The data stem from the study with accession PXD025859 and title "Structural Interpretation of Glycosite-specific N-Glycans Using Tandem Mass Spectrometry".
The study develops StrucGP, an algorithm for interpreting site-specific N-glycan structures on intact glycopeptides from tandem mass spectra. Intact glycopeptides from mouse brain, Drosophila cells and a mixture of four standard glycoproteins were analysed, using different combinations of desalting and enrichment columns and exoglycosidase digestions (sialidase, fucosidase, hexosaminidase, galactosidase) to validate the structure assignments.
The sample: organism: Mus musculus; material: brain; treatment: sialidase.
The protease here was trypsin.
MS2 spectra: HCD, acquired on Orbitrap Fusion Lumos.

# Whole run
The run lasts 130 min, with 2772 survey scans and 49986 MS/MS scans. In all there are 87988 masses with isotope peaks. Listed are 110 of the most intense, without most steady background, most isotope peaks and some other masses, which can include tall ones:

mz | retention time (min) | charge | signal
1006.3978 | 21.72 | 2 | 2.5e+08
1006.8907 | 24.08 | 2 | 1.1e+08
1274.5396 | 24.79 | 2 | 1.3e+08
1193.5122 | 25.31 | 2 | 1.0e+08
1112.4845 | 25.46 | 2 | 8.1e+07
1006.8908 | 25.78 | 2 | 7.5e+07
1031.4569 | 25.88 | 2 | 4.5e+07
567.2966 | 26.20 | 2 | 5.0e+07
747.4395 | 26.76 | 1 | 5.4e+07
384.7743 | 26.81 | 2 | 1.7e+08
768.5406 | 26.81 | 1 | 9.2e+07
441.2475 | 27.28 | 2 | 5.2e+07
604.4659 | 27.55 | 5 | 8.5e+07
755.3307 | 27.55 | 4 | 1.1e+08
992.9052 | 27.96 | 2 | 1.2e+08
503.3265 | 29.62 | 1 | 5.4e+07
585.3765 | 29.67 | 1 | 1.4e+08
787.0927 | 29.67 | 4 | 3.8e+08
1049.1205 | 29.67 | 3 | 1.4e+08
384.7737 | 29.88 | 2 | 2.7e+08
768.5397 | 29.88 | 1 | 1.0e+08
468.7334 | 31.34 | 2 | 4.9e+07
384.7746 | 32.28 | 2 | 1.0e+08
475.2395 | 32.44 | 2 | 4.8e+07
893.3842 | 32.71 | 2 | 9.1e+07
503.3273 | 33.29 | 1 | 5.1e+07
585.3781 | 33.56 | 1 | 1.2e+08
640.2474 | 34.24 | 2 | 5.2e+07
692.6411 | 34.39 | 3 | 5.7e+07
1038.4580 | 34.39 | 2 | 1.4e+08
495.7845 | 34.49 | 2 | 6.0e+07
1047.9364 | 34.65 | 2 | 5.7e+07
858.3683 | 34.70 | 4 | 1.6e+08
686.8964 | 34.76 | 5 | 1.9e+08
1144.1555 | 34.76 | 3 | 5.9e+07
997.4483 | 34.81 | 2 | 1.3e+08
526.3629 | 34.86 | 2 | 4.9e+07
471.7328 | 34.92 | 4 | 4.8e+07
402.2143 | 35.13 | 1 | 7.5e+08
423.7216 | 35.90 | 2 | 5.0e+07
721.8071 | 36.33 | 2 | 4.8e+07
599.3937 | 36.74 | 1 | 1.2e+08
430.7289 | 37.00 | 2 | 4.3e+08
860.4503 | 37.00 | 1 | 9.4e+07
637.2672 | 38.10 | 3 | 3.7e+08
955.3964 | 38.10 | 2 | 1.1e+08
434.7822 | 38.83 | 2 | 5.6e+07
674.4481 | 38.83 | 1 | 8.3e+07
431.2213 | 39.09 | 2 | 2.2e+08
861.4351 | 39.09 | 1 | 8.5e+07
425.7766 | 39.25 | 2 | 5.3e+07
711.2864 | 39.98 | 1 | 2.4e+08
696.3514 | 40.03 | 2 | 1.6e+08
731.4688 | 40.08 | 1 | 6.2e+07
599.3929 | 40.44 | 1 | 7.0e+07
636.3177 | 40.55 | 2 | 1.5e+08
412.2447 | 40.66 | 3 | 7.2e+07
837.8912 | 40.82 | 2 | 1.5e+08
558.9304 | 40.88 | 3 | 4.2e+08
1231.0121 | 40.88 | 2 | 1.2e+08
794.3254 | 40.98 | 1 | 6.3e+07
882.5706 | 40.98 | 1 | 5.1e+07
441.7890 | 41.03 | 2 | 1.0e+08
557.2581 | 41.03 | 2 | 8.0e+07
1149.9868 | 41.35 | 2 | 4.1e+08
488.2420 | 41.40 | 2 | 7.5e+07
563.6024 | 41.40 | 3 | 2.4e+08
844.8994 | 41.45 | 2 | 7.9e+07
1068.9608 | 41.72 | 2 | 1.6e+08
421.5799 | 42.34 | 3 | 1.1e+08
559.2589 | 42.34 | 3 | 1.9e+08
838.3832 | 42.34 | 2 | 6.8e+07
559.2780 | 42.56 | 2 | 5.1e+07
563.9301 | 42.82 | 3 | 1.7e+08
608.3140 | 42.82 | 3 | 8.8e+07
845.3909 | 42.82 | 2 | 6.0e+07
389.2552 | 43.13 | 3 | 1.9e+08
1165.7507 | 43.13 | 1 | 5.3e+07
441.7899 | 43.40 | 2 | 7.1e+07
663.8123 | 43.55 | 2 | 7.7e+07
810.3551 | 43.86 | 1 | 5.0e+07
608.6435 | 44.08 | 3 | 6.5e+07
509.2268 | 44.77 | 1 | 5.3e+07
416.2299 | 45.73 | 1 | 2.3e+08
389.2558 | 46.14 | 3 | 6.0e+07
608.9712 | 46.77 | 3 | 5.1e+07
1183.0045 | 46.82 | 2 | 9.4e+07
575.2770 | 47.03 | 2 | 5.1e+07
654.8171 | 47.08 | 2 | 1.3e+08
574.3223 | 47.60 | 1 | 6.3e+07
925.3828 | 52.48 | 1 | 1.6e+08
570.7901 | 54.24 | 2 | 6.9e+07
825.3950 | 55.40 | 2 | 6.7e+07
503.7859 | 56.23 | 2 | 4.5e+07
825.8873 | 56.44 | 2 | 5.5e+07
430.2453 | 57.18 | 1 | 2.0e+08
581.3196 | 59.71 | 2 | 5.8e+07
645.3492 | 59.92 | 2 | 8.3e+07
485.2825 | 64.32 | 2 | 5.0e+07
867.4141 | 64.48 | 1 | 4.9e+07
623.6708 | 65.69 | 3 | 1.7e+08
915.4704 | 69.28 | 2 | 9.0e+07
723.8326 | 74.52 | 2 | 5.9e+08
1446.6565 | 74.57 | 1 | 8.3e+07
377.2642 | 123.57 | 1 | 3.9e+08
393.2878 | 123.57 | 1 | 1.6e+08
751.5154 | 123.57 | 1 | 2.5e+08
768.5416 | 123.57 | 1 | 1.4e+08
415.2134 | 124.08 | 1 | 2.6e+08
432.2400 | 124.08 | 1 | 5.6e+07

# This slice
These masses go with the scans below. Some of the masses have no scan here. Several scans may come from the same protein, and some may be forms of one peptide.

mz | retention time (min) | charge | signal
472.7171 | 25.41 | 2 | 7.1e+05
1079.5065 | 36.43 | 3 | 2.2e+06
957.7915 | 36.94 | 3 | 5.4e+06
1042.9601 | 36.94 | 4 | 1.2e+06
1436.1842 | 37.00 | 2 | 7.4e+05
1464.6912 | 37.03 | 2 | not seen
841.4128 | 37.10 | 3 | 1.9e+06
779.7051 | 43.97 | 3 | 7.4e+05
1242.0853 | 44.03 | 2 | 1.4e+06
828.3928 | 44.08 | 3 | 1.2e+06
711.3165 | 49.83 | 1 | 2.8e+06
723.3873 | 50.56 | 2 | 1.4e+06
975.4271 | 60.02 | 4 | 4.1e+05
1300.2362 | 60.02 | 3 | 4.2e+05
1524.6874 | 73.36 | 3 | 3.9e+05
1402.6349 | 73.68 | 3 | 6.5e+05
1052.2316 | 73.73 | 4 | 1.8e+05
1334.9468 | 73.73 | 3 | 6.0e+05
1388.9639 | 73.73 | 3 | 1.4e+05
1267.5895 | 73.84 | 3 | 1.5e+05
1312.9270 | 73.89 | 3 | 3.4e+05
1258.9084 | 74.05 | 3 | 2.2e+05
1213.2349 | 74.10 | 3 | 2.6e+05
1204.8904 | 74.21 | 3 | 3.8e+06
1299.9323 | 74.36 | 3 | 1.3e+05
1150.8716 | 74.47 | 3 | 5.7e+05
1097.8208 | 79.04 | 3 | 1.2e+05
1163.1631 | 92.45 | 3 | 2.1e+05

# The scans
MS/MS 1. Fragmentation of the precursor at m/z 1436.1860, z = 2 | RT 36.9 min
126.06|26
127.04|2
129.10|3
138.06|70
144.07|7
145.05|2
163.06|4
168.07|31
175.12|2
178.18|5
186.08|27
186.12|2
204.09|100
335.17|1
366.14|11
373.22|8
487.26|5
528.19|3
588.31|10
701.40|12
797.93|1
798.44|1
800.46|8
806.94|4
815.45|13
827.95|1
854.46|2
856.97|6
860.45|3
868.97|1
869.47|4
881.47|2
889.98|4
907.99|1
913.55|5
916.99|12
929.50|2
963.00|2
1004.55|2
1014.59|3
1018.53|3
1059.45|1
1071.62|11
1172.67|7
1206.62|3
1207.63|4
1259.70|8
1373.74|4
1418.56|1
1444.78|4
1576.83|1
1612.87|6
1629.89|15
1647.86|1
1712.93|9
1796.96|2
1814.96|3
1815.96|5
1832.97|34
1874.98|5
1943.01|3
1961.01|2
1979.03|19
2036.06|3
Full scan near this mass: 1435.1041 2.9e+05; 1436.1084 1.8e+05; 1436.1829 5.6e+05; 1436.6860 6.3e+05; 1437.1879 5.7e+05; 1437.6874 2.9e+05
Rank 1: GKAN(HexNAc3Hex3Fuc1)STGTLVITNPTR
P(correct): 90%
From: Contactin-1 (Cntn1, P12960)
Peak identities: 204.09 = HexNAc oxonium, 138.06 = HexNAc fragment oxonium, 1832.97 = Y1, 168.07 = HexNAc-2H2O oxonium, 186.08 = HexNAc-H2O oxonium, 1979.03 = Y1+Fuc, 1629.89 = Y0, 815.45 = Y0²⁺, 916.99 = Y1²⁺, 701.40 = y_6, 366.14 = HexHexNAc oxonium, 1071.62 = y_10, 588.31 = y_5, 1259.70 = y_12, 373.22 = y_3, 800.46 = y_7, 144.07 = HexNAc fragment oxonium, 1172.67 = y_11, 913.55 = y_8, 487.26 = y_4, 1373.74 = y_13, 1444.78 = y_14, 1014.59 = y_9, 2036.06 = Y2, 528.19 = Hex2HexNAc oxonium, 1018.53 = Y2²⁺, 175.12 = y_1, 186.12 = b_2, 929.50 = b_10

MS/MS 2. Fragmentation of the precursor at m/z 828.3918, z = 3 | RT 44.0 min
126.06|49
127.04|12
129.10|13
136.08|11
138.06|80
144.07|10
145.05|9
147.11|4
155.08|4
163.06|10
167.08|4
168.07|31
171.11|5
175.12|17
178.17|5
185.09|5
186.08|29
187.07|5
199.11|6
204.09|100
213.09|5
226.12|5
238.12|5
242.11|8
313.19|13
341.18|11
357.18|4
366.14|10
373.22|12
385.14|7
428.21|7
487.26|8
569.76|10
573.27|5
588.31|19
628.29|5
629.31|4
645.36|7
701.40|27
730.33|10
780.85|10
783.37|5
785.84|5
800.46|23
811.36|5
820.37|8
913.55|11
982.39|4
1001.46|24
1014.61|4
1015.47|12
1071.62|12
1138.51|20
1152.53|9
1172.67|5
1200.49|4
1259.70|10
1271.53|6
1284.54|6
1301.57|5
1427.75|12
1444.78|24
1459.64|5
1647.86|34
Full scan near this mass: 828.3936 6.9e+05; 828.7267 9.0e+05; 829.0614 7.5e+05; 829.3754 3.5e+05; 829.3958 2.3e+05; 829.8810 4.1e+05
Rank 1: AN(HexNAc2Hex3Fuc1)STGTLVITNPTR
P(correct): 90%
From: Contactin-1 (Cntn1, P12960)
Peak identities: 204.09 = HexNAc oxonium, 138.06 = HexNAc fragment oxonium, 1647.86 = Y1, 168.07 = HexNAc-2H2O oxonium, 186.08 = HexNAc-H2O oxonium, 701.40 = y_6, 1444.78 = Y0, 800.46 = y_7, 588.31 = y_5, 175.12 = y_1, 1071.62 = y_10, 373.22 = y_3, 913.55 = y_8, 1259.70 = y_12, 366.14 = HexHexNAc oxonium, 144.07 = HexNAc fragment oxonium, 487.26 = y_4, 199.11 = PT internal, 171.11 = PT-CO internal, 1172.67 = y_11, 628.29 = b_7-NH3

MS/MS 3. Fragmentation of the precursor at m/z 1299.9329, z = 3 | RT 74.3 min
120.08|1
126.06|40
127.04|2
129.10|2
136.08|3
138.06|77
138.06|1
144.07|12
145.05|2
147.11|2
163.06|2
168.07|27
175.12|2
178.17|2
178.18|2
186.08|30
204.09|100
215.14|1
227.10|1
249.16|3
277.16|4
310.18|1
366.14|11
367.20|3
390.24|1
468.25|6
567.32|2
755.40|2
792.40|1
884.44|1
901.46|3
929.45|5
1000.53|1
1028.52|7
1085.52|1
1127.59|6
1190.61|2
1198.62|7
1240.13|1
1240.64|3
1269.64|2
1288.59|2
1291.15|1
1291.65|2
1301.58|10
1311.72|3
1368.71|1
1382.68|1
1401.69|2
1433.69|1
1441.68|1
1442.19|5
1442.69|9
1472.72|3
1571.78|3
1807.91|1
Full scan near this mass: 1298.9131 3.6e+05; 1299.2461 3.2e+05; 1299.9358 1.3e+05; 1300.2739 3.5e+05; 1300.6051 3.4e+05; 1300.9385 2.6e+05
Rank 1: no confident match

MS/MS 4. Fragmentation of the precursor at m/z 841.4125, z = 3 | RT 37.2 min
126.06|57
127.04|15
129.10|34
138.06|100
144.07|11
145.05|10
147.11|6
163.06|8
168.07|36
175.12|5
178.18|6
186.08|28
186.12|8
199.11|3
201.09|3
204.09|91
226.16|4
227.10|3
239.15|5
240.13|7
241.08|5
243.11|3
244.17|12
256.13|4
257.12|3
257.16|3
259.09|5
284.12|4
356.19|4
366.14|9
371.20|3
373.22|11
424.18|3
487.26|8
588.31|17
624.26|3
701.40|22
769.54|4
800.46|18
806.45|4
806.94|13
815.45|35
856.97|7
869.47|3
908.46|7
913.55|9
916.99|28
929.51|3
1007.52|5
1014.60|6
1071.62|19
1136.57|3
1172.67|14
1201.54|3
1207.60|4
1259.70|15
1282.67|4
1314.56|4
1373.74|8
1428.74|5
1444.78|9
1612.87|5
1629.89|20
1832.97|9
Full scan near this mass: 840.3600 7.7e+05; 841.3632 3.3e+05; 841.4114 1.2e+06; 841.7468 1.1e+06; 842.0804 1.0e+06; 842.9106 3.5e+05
Rank 1: GKAN(HexNAc2Hex3)STGTLVITNPTR
P(correct): 90%
From: Contactin-1 (Cntn1, P12960)
Peak identities: 138.06 = HexNAc fragment oxonium, 204.09 = HexNAc oxonium, 168.07 = HexNAc-2H2O oxonium, 815.45 = Y0²⁺, 186.08 = HexNAc-H2O oxonium, 916.99 = Y1²⁺, 701.40 = y_6, 1629.89 = Y0, 1071.62 = y_10, 800.46 = y_7, 588.31 = y_5, 1259.70 = y_12, 1172.67 = y_11, 373.22 = y_3, 144.07 = HexNAc fragment oxonium, 1832.97 = Y1, 913.55 = y_8, 1444.78 = y_14, 366.14 = HexHexNAc oxonium, 1373.74 = y_13, 487.26 = y_4, 186.12 = b_2, 240.13 = b_3-NH3, 1014.60 = y_9, 175.12 = y_1, 239.15 = b_3-H2O, 356.19 = y_3-NH3, 371.20 = b_4, 929.51 = b_10, 257.16 = b_3, 199.11 = PT internal

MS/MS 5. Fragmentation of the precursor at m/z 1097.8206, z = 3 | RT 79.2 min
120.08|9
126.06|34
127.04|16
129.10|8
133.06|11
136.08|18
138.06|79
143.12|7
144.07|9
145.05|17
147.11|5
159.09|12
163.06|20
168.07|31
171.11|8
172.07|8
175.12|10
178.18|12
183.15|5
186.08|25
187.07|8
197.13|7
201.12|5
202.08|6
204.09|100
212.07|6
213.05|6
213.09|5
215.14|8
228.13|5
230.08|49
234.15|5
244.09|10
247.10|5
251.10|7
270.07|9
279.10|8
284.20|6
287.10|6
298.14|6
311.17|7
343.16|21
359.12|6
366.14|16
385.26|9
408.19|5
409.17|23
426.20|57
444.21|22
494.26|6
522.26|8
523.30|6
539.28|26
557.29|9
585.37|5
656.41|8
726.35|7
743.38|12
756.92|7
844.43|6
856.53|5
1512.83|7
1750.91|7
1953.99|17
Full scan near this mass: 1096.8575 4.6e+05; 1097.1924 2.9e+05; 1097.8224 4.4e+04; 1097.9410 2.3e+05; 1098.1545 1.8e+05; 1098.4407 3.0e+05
Rank 1: DYYPIN(HexNAc2Hex7)ESLASLPLR
P(correct): 90%
From: Putative lipid scramblase CLPTM1 (Clptm1, Q8VBZ3)
Peak identities: 204.09 = HexNAc oxonium, 138.06 = HexNAc fragment oxonium, 168.07 = HexNAc-2H2O oxonium, 186.08 = HexNAc-H2O oxonium, 444.21 = INES internal, 136.08 = Imm-Y, 1953.99 = Y1, 366.14 = HexHexNAc oxonium, 175.12 = y_1, 385.26 = y_3, 144.07 = HexNAc fragment oxonium, 279.10 = b_2, 656.41 = y_6, 1750.91 = Y0, 251.10 = a_2, 856.53 = y_8, 585.37 = y_5

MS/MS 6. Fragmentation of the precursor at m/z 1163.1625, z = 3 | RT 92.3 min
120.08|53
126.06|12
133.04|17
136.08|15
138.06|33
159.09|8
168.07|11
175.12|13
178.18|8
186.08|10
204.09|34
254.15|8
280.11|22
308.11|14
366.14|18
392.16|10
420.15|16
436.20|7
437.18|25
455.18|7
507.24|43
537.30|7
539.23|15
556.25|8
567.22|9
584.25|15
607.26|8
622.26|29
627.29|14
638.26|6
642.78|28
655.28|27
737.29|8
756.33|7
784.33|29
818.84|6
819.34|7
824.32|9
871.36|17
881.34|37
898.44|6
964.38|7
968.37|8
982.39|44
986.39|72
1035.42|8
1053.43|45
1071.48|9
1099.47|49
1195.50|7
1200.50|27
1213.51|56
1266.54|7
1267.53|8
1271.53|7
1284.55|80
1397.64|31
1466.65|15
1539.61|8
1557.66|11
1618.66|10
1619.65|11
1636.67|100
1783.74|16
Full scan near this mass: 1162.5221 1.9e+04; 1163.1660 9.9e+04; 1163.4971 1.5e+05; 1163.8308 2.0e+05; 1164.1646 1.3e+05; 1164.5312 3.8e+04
Rank 1: T(ph)FTGHESDINAIC(cam)FFPKGNAFATGSDDATC(cam)R
P(correct): 70%
Other possibilities: TFT(ph)GHESDINAIC(cam)FFPKGNAFATGSDDATC(cam)R (10%); TFTGHES(ph)DINAIC(cam)FFPKGNAFATGSDDATC(cam)R (5%)
The peaks do not settle the modification site.
From: Uncharacterized protein (RCJMB04_6n13, Q5ZLB5, Gallus gallus)
Peak identities under the best match: 120.08 = Imm-F, 1053.43 = y_10, 982.39 = y_9, 507.24 = y_4, 881.34 = y_8, 622.26 = y_5, 1200.50 = y_11, 655.28 = b_6-H3PO4, 133.04 = Imm-C(cam), 175.12 = y_1, 824.32 = y_7, 1035.42 = y_10-H2O, 737.29 = y_6, 1271.53 = y_12, 436.20 = y_3, 455.18 = C(cam)FF internal, 964.38 = y_9-H2O

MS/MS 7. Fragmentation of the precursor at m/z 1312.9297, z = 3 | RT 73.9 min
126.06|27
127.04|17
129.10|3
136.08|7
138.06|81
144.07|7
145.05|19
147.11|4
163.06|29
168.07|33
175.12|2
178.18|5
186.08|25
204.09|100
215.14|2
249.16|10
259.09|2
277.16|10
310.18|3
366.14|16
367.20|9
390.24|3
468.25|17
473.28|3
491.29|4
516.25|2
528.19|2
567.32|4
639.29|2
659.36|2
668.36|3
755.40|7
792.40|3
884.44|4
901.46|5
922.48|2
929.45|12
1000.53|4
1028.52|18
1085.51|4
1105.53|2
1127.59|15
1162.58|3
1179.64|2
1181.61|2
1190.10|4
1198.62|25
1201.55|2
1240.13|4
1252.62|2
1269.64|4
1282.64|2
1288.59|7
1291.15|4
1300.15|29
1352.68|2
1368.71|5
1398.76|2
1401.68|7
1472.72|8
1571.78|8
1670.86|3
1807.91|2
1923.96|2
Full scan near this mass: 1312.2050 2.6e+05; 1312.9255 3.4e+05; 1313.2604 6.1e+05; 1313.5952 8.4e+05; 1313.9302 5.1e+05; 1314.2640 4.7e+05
Rank 1: YIITWDHVVALSNESTVTGYK plus an N-glycan near 1541 Da; its composition is open
P(correct): 90%
From: Contactin-1 (Cntn1, P12960)
Peak identities: 204.09 = HexNAc oxonium, 138.06 = HexNAc fragment oxonium, 168.07 = HexNAc-2H2O oxonium, 1300.15 = Y1²⁺, 186.08 = HexNAc-H2O oxonium, 1198.62 = b_10, 1028.52 = b_8, 468.25 = y_4, 366.14 = HexHexNAc oxonium, 1127.59 = b_9, 929.45 = b_7, 277.16 = b_2, 249.16 = a_2, 367.20 = y_3, 136.08 = Imm-Y, 144.07 = HexNAc fragment oxonium, 1401.68 = Y2²⁺, 755.40 = y_7, 901.46 = a_7, 1368.71 = y_13, 567.32 = y_5, 1269.64 = y_12, 1000.53 = a_8, 491.29 = b_4, 884.44 = y_8, 1085.51 = y_10, 147.11 = y_1, 668.36 = y_6, 129.10 = y_1-H2O, 310.18 = y_2, 792.40 = b_6, 390.24 = b_3, 473.28 = b_4-H2O, 516.25 = ITWD internal, 528.19 = Hex2HexNAc oxonium, 215.14 = IT internal, 1252.62 = y_12-NH3, 1398.76 = b_12, 659.36 = b_5-H2O

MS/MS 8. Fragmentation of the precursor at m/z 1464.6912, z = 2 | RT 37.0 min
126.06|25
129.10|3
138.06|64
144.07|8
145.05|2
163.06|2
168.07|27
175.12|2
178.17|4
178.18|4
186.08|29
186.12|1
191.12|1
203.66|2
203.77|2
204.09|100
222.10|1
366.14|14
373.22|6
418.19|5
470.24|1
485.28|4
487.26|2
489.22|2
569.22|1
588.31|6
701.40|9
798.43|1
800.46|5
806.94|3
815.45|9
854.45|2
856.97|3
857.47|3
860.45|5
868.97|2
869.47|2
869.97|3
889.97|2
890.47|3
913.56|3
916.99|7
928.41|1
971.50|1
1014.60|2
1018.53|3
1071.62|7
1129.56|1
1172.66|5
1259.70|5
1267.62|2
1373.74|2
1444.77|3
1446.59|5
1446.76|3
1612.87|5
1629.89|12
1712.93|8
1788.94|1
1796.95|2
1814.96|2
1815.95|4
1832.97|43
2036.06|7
Rank 1: GKAN(HexNAc4Hex3)STGTLVITNPTR
P(correct): 90%
From: Contactin-1 (Cntn1, P12960)
Peak identities: 204.09 = HexNAc oxonium, 138.06 = HexNAc fragment oxonium, 1832.97 = Y1, 186.08 = HexNAc-H2O oxonium, 168.07 = HexNAc-2H2O oxonium, 366.14 = HexHexNAc oxonium, 1629.89 = Y0, 815.45 = Y0²⁺, 701.40 = y_6, 144.07 = HexNAc fragment oxonium, 916.99 = Y1²⁺, 2036.06 = Y2, 1071.62 = y_10, 588.31 = y_5, 373.22 = y_3, 1172.66 = y_11, 1259.70 = y_12, 800.46 = y_7, 1444.77 = y_14, 913.56 = y_8, 1018.53 = Y2²⁺, 487.26 = y_4, 1373.74 = y_13, 175.12 = y_1, 1014.60 = y_9, 470.24 = y_4-NH3, 186.12 = b_2

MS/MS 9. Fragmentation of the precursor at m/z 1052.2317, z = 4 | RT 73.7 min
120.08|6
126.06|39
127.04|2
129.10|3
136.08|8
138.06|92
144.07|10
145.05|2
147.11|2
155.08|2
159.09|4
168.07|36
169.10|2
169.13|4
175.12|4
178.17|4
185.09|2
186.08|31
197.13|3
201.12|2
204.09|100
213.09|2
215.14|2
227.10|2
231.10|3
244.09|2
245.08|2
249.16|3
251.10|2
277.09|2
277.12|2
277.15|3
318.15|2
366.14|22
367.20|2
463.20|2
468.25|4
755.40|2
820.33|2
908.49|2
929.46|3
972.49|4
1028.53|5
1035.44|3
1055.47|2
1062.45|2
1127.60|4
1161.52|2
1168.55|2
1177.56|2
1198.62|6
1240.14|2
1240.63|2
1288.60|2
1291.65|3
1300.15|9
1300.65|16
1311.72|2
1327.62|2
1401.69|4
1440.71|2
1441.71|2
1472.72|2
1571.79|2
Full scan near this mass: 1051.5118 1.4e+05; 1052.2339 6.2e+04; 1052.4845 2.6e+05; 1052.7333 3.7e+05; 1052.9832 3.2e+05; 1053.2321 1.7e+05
Rank 1: YIITWDHVVALSNESTVTGYK, glycosylated (about 1810 Da of glycan, composition uncertain)
P(correct): 90%
From: Contactin-1 (Cntn1, P12960)
Peak identities: 204.09 = HexNAc oxonium, 138.06 = HexNAc fragment oxonium, 168.07 = HexNAc-2H2O oxonium, 186.08 = HexNAc-H2O oxonium, 366.14 = HexHexNAc oxonium, 1300.65 = Y1²⁺+i, 144.07 = HexNAc fragment oxonium, 1300.15 = Y1²⁺, 136.08 = Imm-Y, 1198.62 = b_10, 1028.53 = b_8, 1127.60 = b_9, 468.25 = y_4, 159.09 = Imm-W, 1401.69 = Y2²⁺, 129.10 = y_1-H2O, 249.16 = a_2, 277.15 = b_2, 197.13 = IT-H2O internal, 929.46 = b_7, 147.11 = y_1, 1311.72 = b_11, 367.20 = y_3, 244.09 = NE internal, 201.12 = LS internal, 215.14 = IT internal, 755.40 = y_7

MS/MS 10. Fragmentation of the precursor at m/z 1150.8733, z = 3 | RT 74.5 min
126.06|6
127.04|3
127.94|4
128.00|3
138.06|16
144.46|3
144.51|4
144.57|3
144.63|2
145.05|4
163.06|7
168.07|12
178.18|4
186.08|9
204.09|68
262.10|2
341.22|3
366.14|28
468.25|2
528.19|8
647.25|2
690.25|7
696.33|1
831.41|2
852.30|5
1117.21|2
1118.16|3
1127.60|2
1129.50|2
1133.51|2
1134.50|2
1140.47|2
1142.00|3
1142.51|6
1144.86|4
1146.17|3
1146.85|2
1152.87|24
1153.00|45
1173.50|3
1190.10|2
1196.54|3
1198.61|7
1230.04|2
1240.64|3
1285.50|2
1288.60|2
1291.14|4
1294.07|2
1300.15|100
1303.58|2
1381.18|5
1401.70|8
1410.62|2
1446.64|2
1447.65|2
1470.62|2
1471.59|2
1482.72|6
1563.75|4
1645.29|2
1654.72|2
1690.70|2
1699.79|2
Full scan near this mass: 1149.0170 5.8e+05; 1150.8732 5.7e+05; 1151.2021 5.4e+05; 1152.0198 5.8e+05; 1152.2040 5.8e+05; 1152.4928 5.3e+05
Rank 1: no reliable match

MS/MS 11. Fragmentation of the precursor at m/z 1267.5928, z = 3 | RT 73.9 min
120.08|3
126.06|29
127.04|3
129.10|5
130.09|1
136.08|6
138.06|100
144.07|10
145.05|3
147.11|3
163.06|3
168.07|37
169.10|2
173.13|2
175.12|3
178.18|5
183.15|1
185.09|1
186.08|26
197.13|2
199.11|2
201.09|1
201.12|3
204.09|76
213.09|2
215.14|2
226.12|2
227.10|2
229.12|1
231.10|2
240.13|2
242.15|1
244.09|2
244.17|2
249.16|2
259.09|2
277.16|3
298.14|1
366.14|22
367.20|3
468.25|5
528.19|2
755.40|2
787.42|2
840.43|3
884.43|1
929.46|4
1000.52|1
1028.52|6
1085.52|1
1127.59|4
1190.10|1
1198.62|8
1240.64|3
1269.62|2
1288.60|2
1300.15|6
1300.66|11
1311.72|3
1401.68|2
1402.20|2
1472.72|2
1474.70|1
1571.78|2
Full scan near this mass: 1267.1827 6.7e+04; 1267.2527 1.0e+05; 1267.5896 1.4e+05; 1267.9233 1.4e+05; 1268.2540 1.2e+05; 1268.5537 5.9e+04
Rank 1: YIITWDHVVALSNESTVTGYK, glycosylated (about 1404 Da of glycan, composition uncertain), taking the precursor as the M+1 isotope peak
P(correct): 90%
From: Contactin-1 (Cntn1, P12960)
Peak identities: 138.06 = HexNAc fragment oxonium, 204.09 = HexNAc oxonium, 168.07 = HexNAc-2H2O oxonium, 186.08 = HexNAc-H2O oxonium, 366.14 = HexHexNAc oxonium, 1300.66 = Y1²⁺+i, 144.07 = HexNAc fragment oxonium, 1198.62 = b_10, 1300.15 = Y1²⁺, 1028.52 = b_8, 136.08 = Imm-Y, 129.10 = y_1-H2O, 468.25 = y_4, 929.46 = b_7, 1127.59 = b_9, 367.20 = y_3, 201.12 = LS internal, 147.11 = y_1, 277.16 = b_2, 1311.72 = b_11, 249.16 = a_2, 1401.68 = Y2²⁺, 215.14 = IT internal, 755.40 = y_7, 528.19 = Hex2HexNAc oxonium, 1269.62 = y_12, 244.09 = NE internal, 197.13 = IT-H2O internal, 173.13 = LS-CO internal, 1474.70 = Y2+Fuc²⁺, 130.09 = y_1-NH3, 1000.52 = a_8, 1085.52 = y_10, 884.43 = y_8

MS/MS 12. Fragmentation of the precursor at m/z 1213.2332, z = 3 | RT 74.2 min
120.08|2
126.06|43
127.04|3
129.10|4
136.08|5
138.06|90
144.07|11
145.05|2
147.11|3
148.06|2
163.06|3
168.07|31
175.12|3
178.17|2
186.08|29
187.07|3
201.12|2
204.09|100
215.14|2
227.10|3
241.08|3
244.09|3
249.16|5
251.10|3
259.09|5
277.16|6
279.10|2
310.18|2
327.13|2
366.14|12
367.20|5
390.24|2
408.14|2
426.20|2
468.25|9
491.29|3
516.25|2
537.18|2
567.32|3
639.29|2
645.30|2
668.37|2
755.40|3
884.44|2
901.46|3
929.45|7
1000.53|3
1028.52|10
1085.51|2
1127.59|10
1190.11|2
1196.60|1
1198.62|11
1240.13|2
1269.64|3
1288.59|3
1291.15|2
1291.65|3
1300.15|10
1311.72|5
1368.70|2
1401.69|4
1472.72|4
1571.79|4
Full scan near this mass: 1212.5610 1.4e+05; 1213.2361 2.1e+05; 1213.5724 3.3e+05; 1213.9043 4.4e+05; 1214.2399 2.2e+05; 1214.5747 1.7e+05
Rank 1: YIITWDHVVALSNESTVTGYK plus an N-glycan near 1241 Da; its composition is open
P(correct): 90%
From: Contactin-1 (Cntn1, P12960)
Peak identities: 204.09 = HexNAc oxonium, 138.06 = HexNAc fragment oxonium, 168.07 = HexNAc-2H2O oxonium, 186.08 = HexNAc-H2O oxonium, 366.14 = HexHexNAc oxonium, 1198.62 = b_10, 144.07 = HexNAc fragment oxonium, 1300.15 = Y1²⁺, 1028.52 = b_8, 1127.59 = b_9, 468.25 = y_4, 929.45 = b_7, 277.16 = b_2, 136.08 = Imm-Y, 1311.72 = b_11, 367.20 = y_3, 249.16 = a_2, 129.10 = y_1-H2O, 1401.69 = Y2²⁺, 755.40 = y_7, 244.09 = NE internal, 901.46 = a_7, 567.32 = y_5, 1000.53 = a_8, 147.11 = y_1, 1269.64 = y_12, 491.29 = b_4, 1368.70 = y_13, 390.24 = b_3, 884.44 = y_8, 310.18 = y_2, 668.37 = y_6, 201.12 = LS internal, 215.14 = IT internal, 516.25 = ITWD internal, 1085.51 = y_10

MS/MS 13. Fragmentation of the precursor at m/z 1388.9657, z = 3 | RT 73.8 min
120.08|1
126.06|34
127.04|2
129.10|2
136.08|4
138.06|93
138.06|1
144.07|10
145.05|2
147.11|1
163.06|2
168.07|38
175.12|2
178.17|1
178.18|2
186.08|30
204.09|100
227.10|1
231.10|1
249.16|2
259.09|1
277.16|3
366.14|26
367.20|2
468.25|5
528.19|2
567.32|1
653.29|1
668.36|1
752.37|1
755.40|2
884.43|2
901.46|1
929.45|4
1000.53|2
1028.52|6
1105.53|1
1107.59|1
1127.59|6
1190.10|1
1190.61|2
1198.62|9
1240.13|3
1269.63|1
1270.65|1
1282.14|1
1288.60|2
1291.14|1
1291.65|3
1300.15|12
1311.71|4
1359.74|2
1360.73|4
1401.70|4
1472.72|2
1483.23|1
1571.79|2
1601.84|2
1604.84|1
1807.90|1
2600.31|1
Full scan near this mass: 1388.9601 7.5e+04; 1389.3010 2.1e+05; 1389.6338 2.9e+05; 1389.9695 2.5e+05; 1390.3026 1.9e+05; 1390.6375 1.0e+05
Rank 1: YIITWDHVVALSNESTVTGYK, glycosylated (about 1769 Da of glycan, composition uncertain)
P(correct): 90%
From: Contactin-1 (Cntn1, P12960)
Peak identities: 204.09 = HexNAc oxonium, 138.06 = HexNAc fragment oxonium, 168.07 = HexNAc-2H2O oxonium, 186.08 = HexNAc-H2O oxonium, 366.14 = HexHexNAc oxonium, 1300.15 = Y1²⁺, 144.07 = HexNAc fragment oxonium, 1198.62 = b_10, 1028.52 = b_8, 1127.59 = b_9, 468.25 = y_4, 929.45 = b_7, 1311.71 = b_11, 1401.70 = Y2²⁺, 136.08 = Imm-Y, 277.16 = b_2, 367.20 = y_3, 129.10 = y_1-H2O, 1000.53 = a_8, 755.40 = y_7, 528.19 = Hex2HexNAc oxonium, 249.16 = a_2, 884.43 = y_8, 147.11 = y_1, 1270.65 = y_12+i, 1604.84 = y_15, 567.32 = y_5, 668.36 = y_6, 901.46 = a_7, 1269.63 = y_12

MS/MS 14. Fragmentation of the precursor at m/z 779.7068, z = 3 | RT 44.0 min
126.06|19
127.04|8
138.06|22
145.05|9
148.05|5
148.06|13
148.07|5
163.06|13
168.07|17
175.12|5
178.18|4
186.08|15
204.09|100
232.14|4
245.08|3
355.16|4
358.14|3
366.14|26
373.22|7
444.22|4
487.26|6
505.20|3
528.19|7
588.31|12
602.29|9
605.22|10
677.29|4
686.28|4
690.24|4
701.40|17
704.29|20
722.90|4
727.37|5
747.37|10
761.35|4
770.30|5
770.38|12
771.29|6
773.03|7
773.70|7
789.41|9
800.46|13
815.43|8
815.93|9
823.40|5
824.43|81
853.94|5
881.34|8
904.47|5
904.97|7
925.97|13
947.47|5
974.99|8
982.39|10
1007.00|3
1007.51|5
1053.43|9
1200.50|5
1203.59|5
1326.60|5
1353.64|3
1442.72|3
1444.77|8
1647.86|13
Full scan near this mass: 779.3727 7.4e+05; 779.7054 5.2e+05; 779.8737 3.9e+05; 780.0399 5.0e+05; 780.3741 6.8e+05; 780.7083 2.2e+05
Rank 1: AN(HexNAc2Hex3)STGTLVITNPTR
P(correct): 90%
From: Contactin-1 (Cntn1, P12960)
Peak identities: 204.09 = HexNAc oxonium, 824.43 = Y1²⁺, 366.14 = HexHexNAc oxonium, 138.06 = HexNAc fragment oxonium, 701.40 = y_6, 168.07 = HexNAc-2H2O oxonium, 186.08 = HexNAc-H2O oxonium, 800.46 = y_7, 1647.86 = Y1, 925.97 = Y2²⁺, 588.31 = y_5, 1444.77 = Y0, 528.19 = Hex2HexNAc oxonium, 373.22 = y_3, 487.26 = y_4, 1007.51 = Y3²⁺+i, 727.37 = b_8-NH3, 175.12 = y_1, 722.90 = Y0²⁺, 1007.00 = Y3²⁺

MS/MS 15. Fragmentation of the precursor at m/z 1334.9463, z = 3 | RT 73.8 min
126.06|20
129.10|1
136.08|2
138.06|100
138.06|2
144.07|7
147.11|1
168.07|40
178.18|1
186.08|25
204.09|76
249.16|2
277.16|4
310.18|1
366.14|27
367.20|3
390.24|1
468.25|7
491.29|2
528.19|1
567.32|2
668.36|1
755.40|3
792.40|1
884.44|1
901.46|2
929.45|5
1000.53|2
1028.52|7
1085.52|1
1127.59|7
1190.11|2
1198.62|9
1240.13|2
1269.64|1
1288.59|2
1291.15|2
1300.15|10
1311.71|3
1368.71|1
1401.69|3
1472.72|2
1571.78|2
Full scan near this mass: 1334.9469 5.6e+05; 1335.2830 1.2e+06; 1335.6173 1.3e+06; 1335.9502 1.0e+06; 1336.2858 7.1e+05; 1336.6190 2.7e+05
Rank 1: YIITWDHVVALSNESTVTGYK carrying about 1607 Da of N-glycan of unsettled composition
P(correct): 90%
From: Contactin-1 (Cntn1, P12960)
Peak identities: 138.06 = HexNAc fragment oxonium, 204.09 = HexNAc oxonium, 168.07 = HexNAc-2H2O oxonium, 366.14 = HexHexNAc oxonium, 186.08 = HexNAc-H2O oxonium, 1300.15 = Y1²⁺, 1198.62 = b_10, 144.07 = HexNAc fragment oxonium, 1028.52 = b_8, 468.25 = y_4, 1127.59 = b_9, 929.45 = b_7, 277.16 = b_2, 367.20 = y_3, 1311.71 = b_11, 1401.69 = Y2²⁺, 755.40 = y_7, 249.16 = a_2, 567.32 = y_5, 901.46 = a_7, 136.08 = Imm-Y, 1000.53 = a_8, 491.29 = b_4, 310.18 = y_2, 884.44 = y_8, 1368.71 = y_13, 792.40 = b_6, 668.36 = y_6, 129.10 = y_1-H2O, 1269.64 = y_12, 528.19 = Hex2HexNAc oxonium, 1085.52 = y_10, 390.24 = b_3, 147.11 = y_1

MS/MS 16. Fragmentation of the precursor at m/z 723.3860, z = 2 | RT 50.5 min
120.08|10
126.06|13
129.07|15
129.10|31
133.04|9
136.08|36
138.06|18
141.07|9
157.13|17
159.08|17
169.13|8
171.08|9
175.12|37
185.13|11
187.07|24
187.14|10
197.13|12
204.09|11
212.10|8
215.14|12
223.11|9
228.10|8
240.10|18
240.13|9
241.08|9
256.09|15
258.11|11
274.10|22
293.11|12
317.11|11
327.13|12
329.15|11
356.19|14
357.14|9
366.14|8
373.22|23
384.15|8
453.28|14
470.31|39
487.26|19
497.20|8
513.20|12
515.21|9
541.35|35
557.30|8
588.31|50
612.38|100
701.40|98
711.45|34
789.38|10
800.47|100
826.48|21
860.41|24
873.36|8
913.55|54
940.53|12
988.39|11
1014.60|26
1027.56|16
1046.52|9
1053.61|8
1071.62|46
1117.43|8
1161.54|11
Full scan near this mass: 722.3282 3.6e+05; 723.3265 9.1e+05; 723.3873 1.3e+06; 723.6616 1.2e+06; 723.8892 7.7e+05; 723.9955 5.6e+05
Rank 1: AN(deam)STGTLVITNPTR
P(correct): 99%
From: Contactin-1 (Cntn1, P12960)
Peak identities: 800.47 = y_7, 701.40 = y_6, 913.55 = y_8, 588.31 = y_5, 1071.62 = y_10, 175.12 = y_1, 1014.60 = y_9, 187.07 = b_2, 373.22 = y_3, 274.10 = b_3, 487.26 = y_4, 159.08 = a_2, 256.09 = b_3-H2O, 356.19 = y_3-NH3, 197.13 = TL-H2O internal, 215.14 = TL internal, 187.14 = TL-CO internal, 357.14 = b_4-H2O, 515.21 = b_6-H2O, 212.10 = NP internal, 1053.61 = y_10-H2O

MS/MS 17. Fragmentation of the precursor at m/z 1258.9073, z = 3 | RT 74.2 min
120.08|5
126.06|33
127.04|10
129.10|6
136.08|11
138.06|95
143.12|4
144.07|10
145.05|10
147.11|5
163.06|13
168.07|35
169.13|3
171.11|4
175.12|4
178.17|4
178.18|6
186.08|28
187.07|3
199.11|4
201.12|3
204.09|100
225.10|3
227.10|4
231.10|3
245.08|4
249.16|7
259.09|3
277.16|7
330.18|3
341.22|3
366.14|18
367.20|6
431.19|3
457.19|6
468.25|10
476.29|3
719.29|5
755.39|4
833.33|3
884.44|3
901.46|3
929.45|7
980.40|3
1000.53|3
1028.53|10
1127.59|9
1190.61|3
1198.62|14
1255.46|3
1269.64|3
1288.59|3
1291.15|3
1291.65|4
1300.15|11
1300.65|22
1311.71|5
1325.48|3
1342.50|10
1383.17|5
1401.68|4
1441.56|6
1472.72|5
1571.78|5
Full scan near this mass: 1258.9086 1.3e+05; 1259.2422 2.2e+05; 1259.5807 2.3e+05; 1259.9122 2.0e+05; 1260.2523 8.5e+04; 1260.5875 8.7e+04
Rank 1: YIITWDHVVALSN(HexNAc2Hex6)ESTVTGYK
P(correct): 90%
From: Contactin-1 (Cntn1, P12960)
Peak identities: 204.09 = HexNAc oxonium, 138.06 = HexNAc fragment oxonium, 168.07 = HexNAc-2H2O oxonium, 186.08 = HexNAc-H2O oxonium, 1300.65 = Y1²⁺+i, 366.14 = HexHexNAc oxonium, 1198.62 = b_10, 1300.15 = Y1²⁺, 136.08 = Imm-Y, 144.07 = HexNAc fragment oxonium, 468.25 = y_4, 1028.53 = b_8, 1127.59 = b_9, 277.16 = b_2, 249.16 = a_2, 929.45 = b_7, 129.10 = y_1-H2O, 367.20 = y_3, 147.11 = y_1, 1311.71 = b_11, 1401.68 = Y2²⁺, 143.12 = VA-CO internal, 171.11 = VA internal, 755.39 = y_7, 901.46 = a_7, 201.12 = LS internal, 1269.64 = y_12, 884.44 = y_8, 1000.53 = a_8

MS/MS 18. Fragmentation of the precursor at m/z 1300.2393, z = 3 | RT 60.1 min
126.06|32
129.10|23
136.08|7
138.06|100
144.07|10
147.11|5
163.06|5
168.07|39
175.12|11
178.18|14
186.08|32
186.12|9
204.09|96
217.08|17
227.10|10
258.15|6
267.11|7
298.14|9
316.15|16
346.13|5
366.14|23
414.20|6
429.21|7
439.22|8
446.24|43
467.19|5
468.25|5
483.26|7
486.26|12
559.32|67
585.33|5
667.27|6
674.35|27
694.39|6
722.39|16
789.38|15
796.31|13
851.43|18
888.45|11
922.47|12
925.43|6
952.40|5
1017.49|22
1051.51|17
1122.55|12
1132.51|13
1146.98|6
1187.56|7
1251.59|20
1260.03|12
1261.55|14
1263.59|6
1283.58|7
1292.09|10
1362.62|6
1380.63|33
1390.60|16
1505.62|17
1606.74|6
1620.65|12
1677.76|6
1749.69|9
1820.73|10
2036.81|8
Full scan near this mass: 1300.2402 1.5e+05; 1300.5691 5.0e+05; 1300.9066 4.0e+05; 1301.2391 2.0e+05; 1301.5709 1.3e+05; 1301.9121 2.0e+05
Rank 1: TDVLGVHEAEAEEPEAGKSEAEDDEEDEVDDLPSSR
P(correct): 99%
From: Kinase suppressor of Ras 1 (Ksr1, Q61097)
Peak identities: 559.32 = y_5, 446.24 = y_4, 1380.63 = b_13, 674.35 = y_6, 1017.49 = y_9, 1251.59 = b_12, 851.43 = b_8, 1051.51 = b_10, 217.08 = b_2, 1505.62 = y_13, 316.15 = b_3, 1390.60 = y_12, 722.39 = b_7, 789.38 = y_7, 1261.55 = y_11, 1132.51 = y_10, 1620.65 = y_14, 922.47 = b_9, 1122.55 = b_11, 486.26 = b_5, 1260.03 = y_23²⁺, 175.12 = y_1, 888.45 = y_8, 1820.73 = y_16, 227.10 = EP internal, 186.12 = GK internal, 298.14 = b_3-H2O, 1749.69 = y_15, 2036.81 = y_18, 483.26 = PEAGK internal, 429.21 = y_4-NH3, 267.11 = HE internal, 694.39 = a_7, 1606.74 = b_15, 1146.98 = y_21²⁺, 1677.76 = b_16, 1362.62 = b_13-H2O, 468.25 = b_5-H2O, 467.19 = HEAE internal, 585.33 = b_6

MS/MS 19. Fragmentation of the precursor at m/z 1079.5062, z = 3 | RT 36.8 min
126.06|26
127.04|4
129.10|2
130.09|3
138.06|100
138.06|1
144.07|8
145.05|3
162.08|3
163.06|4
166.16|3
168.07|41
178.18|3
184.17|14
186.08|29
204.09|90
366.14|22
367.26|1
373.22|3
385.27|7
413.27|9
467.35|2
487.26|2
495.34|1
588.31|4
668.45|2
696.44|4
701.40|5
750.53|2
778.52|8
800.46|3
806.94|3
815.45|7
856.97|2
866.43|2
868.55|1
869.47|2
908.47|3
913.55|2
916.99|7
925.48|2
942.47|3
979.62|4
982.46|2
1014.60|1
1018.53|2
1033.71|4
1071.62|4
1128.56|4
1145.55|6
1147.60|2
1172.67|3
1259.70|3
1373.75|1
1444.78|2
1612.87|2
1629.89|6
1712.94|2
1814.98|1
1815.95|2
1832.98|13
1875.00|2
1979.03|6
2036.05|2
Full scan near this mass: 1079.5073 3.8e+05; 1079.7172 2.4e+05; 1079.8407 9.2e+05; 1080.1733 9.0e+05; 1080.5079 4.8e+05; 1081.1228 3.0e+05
Rank 1: GKANSTGTLVITNPTR plus an N-glycan near 1607 Da; its composition is open
P(correct): 90%
From: Contactin-1 (Cntn1, P12960)
Peak identities: 138.06 = HexNAc fragment oxonium, 204.09 = HexNAc oxonium, 168.07 = HexNAc-2H2O oxonium, 186.08 = HexNAc-H2O oxonium, 366.14 = HexHexNAc oxonium, 1832.98 = Y1, 144.07 = HexNAc fragment oxonium, 815.45 = Y0²⁺, 916.99 = Y1²⁺, 1979.03 = Y1+Fuc, 1629.89 = Y0, 701.40 = y_6, 1071.62 = y_10, 588.31 = y_5, 1259.70 = y_12, 373.22 = y_3, 800.46 = y_7, 1172.67 = y_11, 487.26 = y_4, 1018.53 = Y2²⁺, 1444.78 = y_14, 913.55 = y_8, 2036.05 = Y2, 1373.75 = y_13, 1014.60 = y_9

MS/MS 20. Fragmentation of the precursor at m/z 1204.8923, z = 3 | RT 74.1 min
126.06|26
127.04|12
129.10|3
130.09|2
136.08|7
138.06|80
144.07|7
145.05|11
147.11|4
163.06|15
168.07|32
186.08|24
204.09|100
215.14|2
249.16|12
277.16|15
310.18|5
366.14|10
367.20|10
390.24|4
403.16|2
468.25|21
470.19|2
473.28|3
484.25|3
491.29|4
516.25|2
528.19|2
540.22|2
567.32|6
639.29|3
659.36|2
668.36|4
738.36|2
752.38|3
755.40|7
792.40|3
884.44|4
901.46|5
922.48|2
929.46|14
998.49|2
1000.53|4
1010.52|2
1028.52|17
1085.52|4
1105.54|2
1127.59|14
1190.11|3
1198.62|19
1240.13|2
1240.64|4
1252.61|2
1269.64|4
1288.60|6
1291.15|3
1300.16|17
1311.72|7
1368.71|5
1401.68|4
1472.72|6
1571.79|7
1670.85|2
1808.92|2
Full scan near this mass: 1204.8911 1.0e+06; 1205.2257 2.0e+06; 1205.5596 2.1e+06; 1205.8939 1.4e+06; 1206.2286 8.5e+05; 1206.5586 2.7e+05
Rank 1: no confident match

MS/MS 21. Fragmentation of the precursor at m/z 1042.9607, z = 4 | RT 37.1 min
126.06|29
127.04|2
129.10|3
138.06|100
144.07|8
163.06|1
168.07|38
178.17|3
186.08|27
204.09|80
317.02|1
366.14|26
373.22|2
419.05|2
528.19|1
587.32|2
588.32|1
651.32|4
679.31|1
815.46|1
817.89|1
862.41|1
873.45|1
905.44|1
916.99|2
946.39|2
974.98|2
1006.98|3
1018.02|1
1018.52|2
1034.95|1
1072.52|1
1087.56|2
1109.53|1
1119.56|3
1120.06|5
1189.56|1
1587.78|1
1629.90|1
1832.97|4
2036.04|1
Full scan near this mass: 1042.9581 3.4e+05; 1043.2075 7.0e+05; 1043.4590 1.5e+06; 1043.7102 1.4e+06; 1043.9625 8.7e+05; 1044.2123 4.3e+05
Rank 1: unknown

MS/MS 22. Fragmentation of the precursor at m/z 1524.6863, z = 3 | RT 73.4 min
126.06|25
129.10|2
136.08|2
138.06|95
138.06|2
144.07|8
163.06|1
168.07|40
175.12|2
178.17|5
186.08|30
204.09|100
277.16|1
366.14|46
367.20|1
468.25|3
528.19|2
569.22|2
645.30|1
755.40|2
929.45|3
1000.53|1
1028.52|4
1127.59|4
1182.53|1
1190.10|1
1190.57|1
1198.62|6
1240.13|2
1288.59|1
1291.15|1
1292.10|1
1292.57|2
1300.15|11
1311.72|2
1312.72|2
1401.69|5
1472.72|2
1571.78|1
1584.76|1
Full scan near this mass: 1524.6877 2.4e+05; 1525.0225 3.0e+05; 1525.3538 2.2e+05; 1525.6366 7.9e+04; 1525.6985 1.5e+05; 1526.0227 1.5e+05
Rank 1: YIITWDHVVALSNESTVTGYK with an N-glycan of about 2175 Da, composition not settled, taking the precursor as the M+1 isotope peak
P(correct): 90%
From: Contactin-1 (Cntn1, P12960)
Peak identities: 204.09 = HexNAc oxonium, 138.06 = HexNAc fragment oxonium, 366.14 = HexHexNAc oxonium, 168.07 = HexNAc-2H2O oxonium, 186.08 = HexNAc-H2O oxonium, 1300.15 = Y1²⁺, 144.07 = HexNAc fragment oxonium, 1198.62 = b_10, 1401.69 = Y2²⁺, 1028.52 = b_8, 1127.59 = b_9, 468.25 = y_4, 929.45 = b_7, 1312.72 = b_11+i, 1311.72 = b_11, 136.08 = Imm-Y, 528.19 = Hex2HexNAc oxonium, 129.10 = y_1-H2O, 755.40 = y_7, 277.16 = b_2, 367.20 = y_3, 1000.53 = a_8

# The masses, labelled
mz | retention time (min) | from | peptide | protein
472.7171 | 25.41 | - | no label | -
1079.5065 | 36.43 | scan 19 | GKANSTGTLVITNPTR plus an N-glycan near 1607 Da; its composition is open | Cntn1
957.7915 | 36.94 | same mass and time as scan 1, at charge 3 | GKAN(HexNAc3Hex3Fuc1)STGTLVITNPTR | Cntn1
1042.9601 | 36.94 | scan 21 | no label | -
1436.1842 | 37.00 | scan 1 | GKAN(HexNAc3Hex3Fuc1)STGTLVITNPTR | Cntn1
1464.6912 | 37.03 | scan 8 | GKAN(HexNAc4Hex3)STGTLVITNPTR | Cntn1
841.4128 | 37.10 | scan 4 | GKAN(HexNAc2Hex3)STGTLVITNPTR | Cntn1
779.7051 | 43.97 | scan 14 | AN(HexNAc2Hex3)STGTLVITNPTR | Cntn1
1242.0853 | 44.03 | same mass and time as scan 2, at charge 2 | AN(HexNAc2Hex3Fuc1)STGTLVITNPTR | Cntn1
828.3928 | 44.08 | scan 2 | AN(HexNAc2Hex3Fuc1)STGTLVITNPTR | Cntn1
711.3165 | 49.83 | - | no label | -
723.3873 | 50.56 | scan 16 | AN(deam)STGTLVITNPTR | Cntn1
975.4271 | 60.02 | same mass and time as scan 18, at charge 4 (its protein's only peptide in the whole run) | TDVLGVHEAEAEEPEAGKSEAEDDEEDEVDDLPSSR | Ksr1 (rests on one peptide)
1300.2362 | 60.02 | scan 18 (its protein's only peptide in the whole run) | TDVLGVHEAEAEEPEAGKSEAEDDEEDEVDDLPSSR | Ksr1 (rests on one peptide)
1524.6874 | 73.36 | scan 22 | YIITWDHVVALSNESTVTGYK with an N-glycan of about 2175 Da, composition not settled, taking the precursor as the M+1 isotope peak | Cntn1
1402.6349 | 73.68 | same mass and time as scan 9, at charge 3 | YIITWDHVVALSNESTVTGYK, glycosylated (about 1810 Da of glycan, composition uncertain) | Cntn1
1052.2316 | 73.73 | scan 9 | YIITWDHVVALSNESTVTGYK with an N-glycan of about 1810 Da, composition not settled | Cntn1
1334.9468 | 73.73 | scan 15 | YIITWDHVVALSNESTVTGYK carrying about 1607 Da of N-glycan of unsettled composition | Cntn1
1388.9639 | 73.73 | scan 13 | YIITWDHVVALSNESTVTGYK plus an N-glycan near 1769 Da; its composition is open | Cntn1
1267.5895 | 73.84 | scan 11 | YIITWDHVVALSNESTVTGYK with an N-glycan of about 1404 Da, composition not settled, taking the precursor as the M+1 isotope peak | Cntn1
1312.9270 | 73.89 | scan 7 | YIITWDHVVALSNESTVTGYK plus an N-glycan near 1541 Da; its composition is open | Cntn1
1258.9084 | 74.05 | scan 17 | YIITWDHVVALSN(HexNAc2Hex6)ESTVTGYK | Cntn1
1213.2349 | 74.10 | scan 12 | YIITWDHVVALSNESTVTGYK, glycosylated (about 1241 Da of glycan, composition uncertain) | Cntn1
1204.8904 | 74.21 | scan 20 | no label | -
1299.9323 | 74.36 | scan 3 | no label | -
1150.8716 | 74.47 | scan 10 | no label | -
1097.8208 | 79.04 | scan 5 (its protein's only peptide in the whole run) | DYYPIN(HexNAc2Hex7)ESLASLPLR | Clptm1 (rests on one peptide)
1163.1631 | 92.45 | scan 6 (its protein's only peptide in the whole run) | T(ph)FTGHESDINAIC(cam)FFPKGNAFATGSDDATC(cam)R (site uncertain) | Uncharacterized protein (Q5ZLB5) (rests on one peptide)

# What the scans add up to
- Scans 1, 2, 4, 7, 8, 9, 11, 12, 13, 14, 15, 16, 17, 19 and 22: 3 peptides of Contactin-1 (Cntn1, P12960). These scans cover residues 491-506 and 923-943 of its 1020 residues.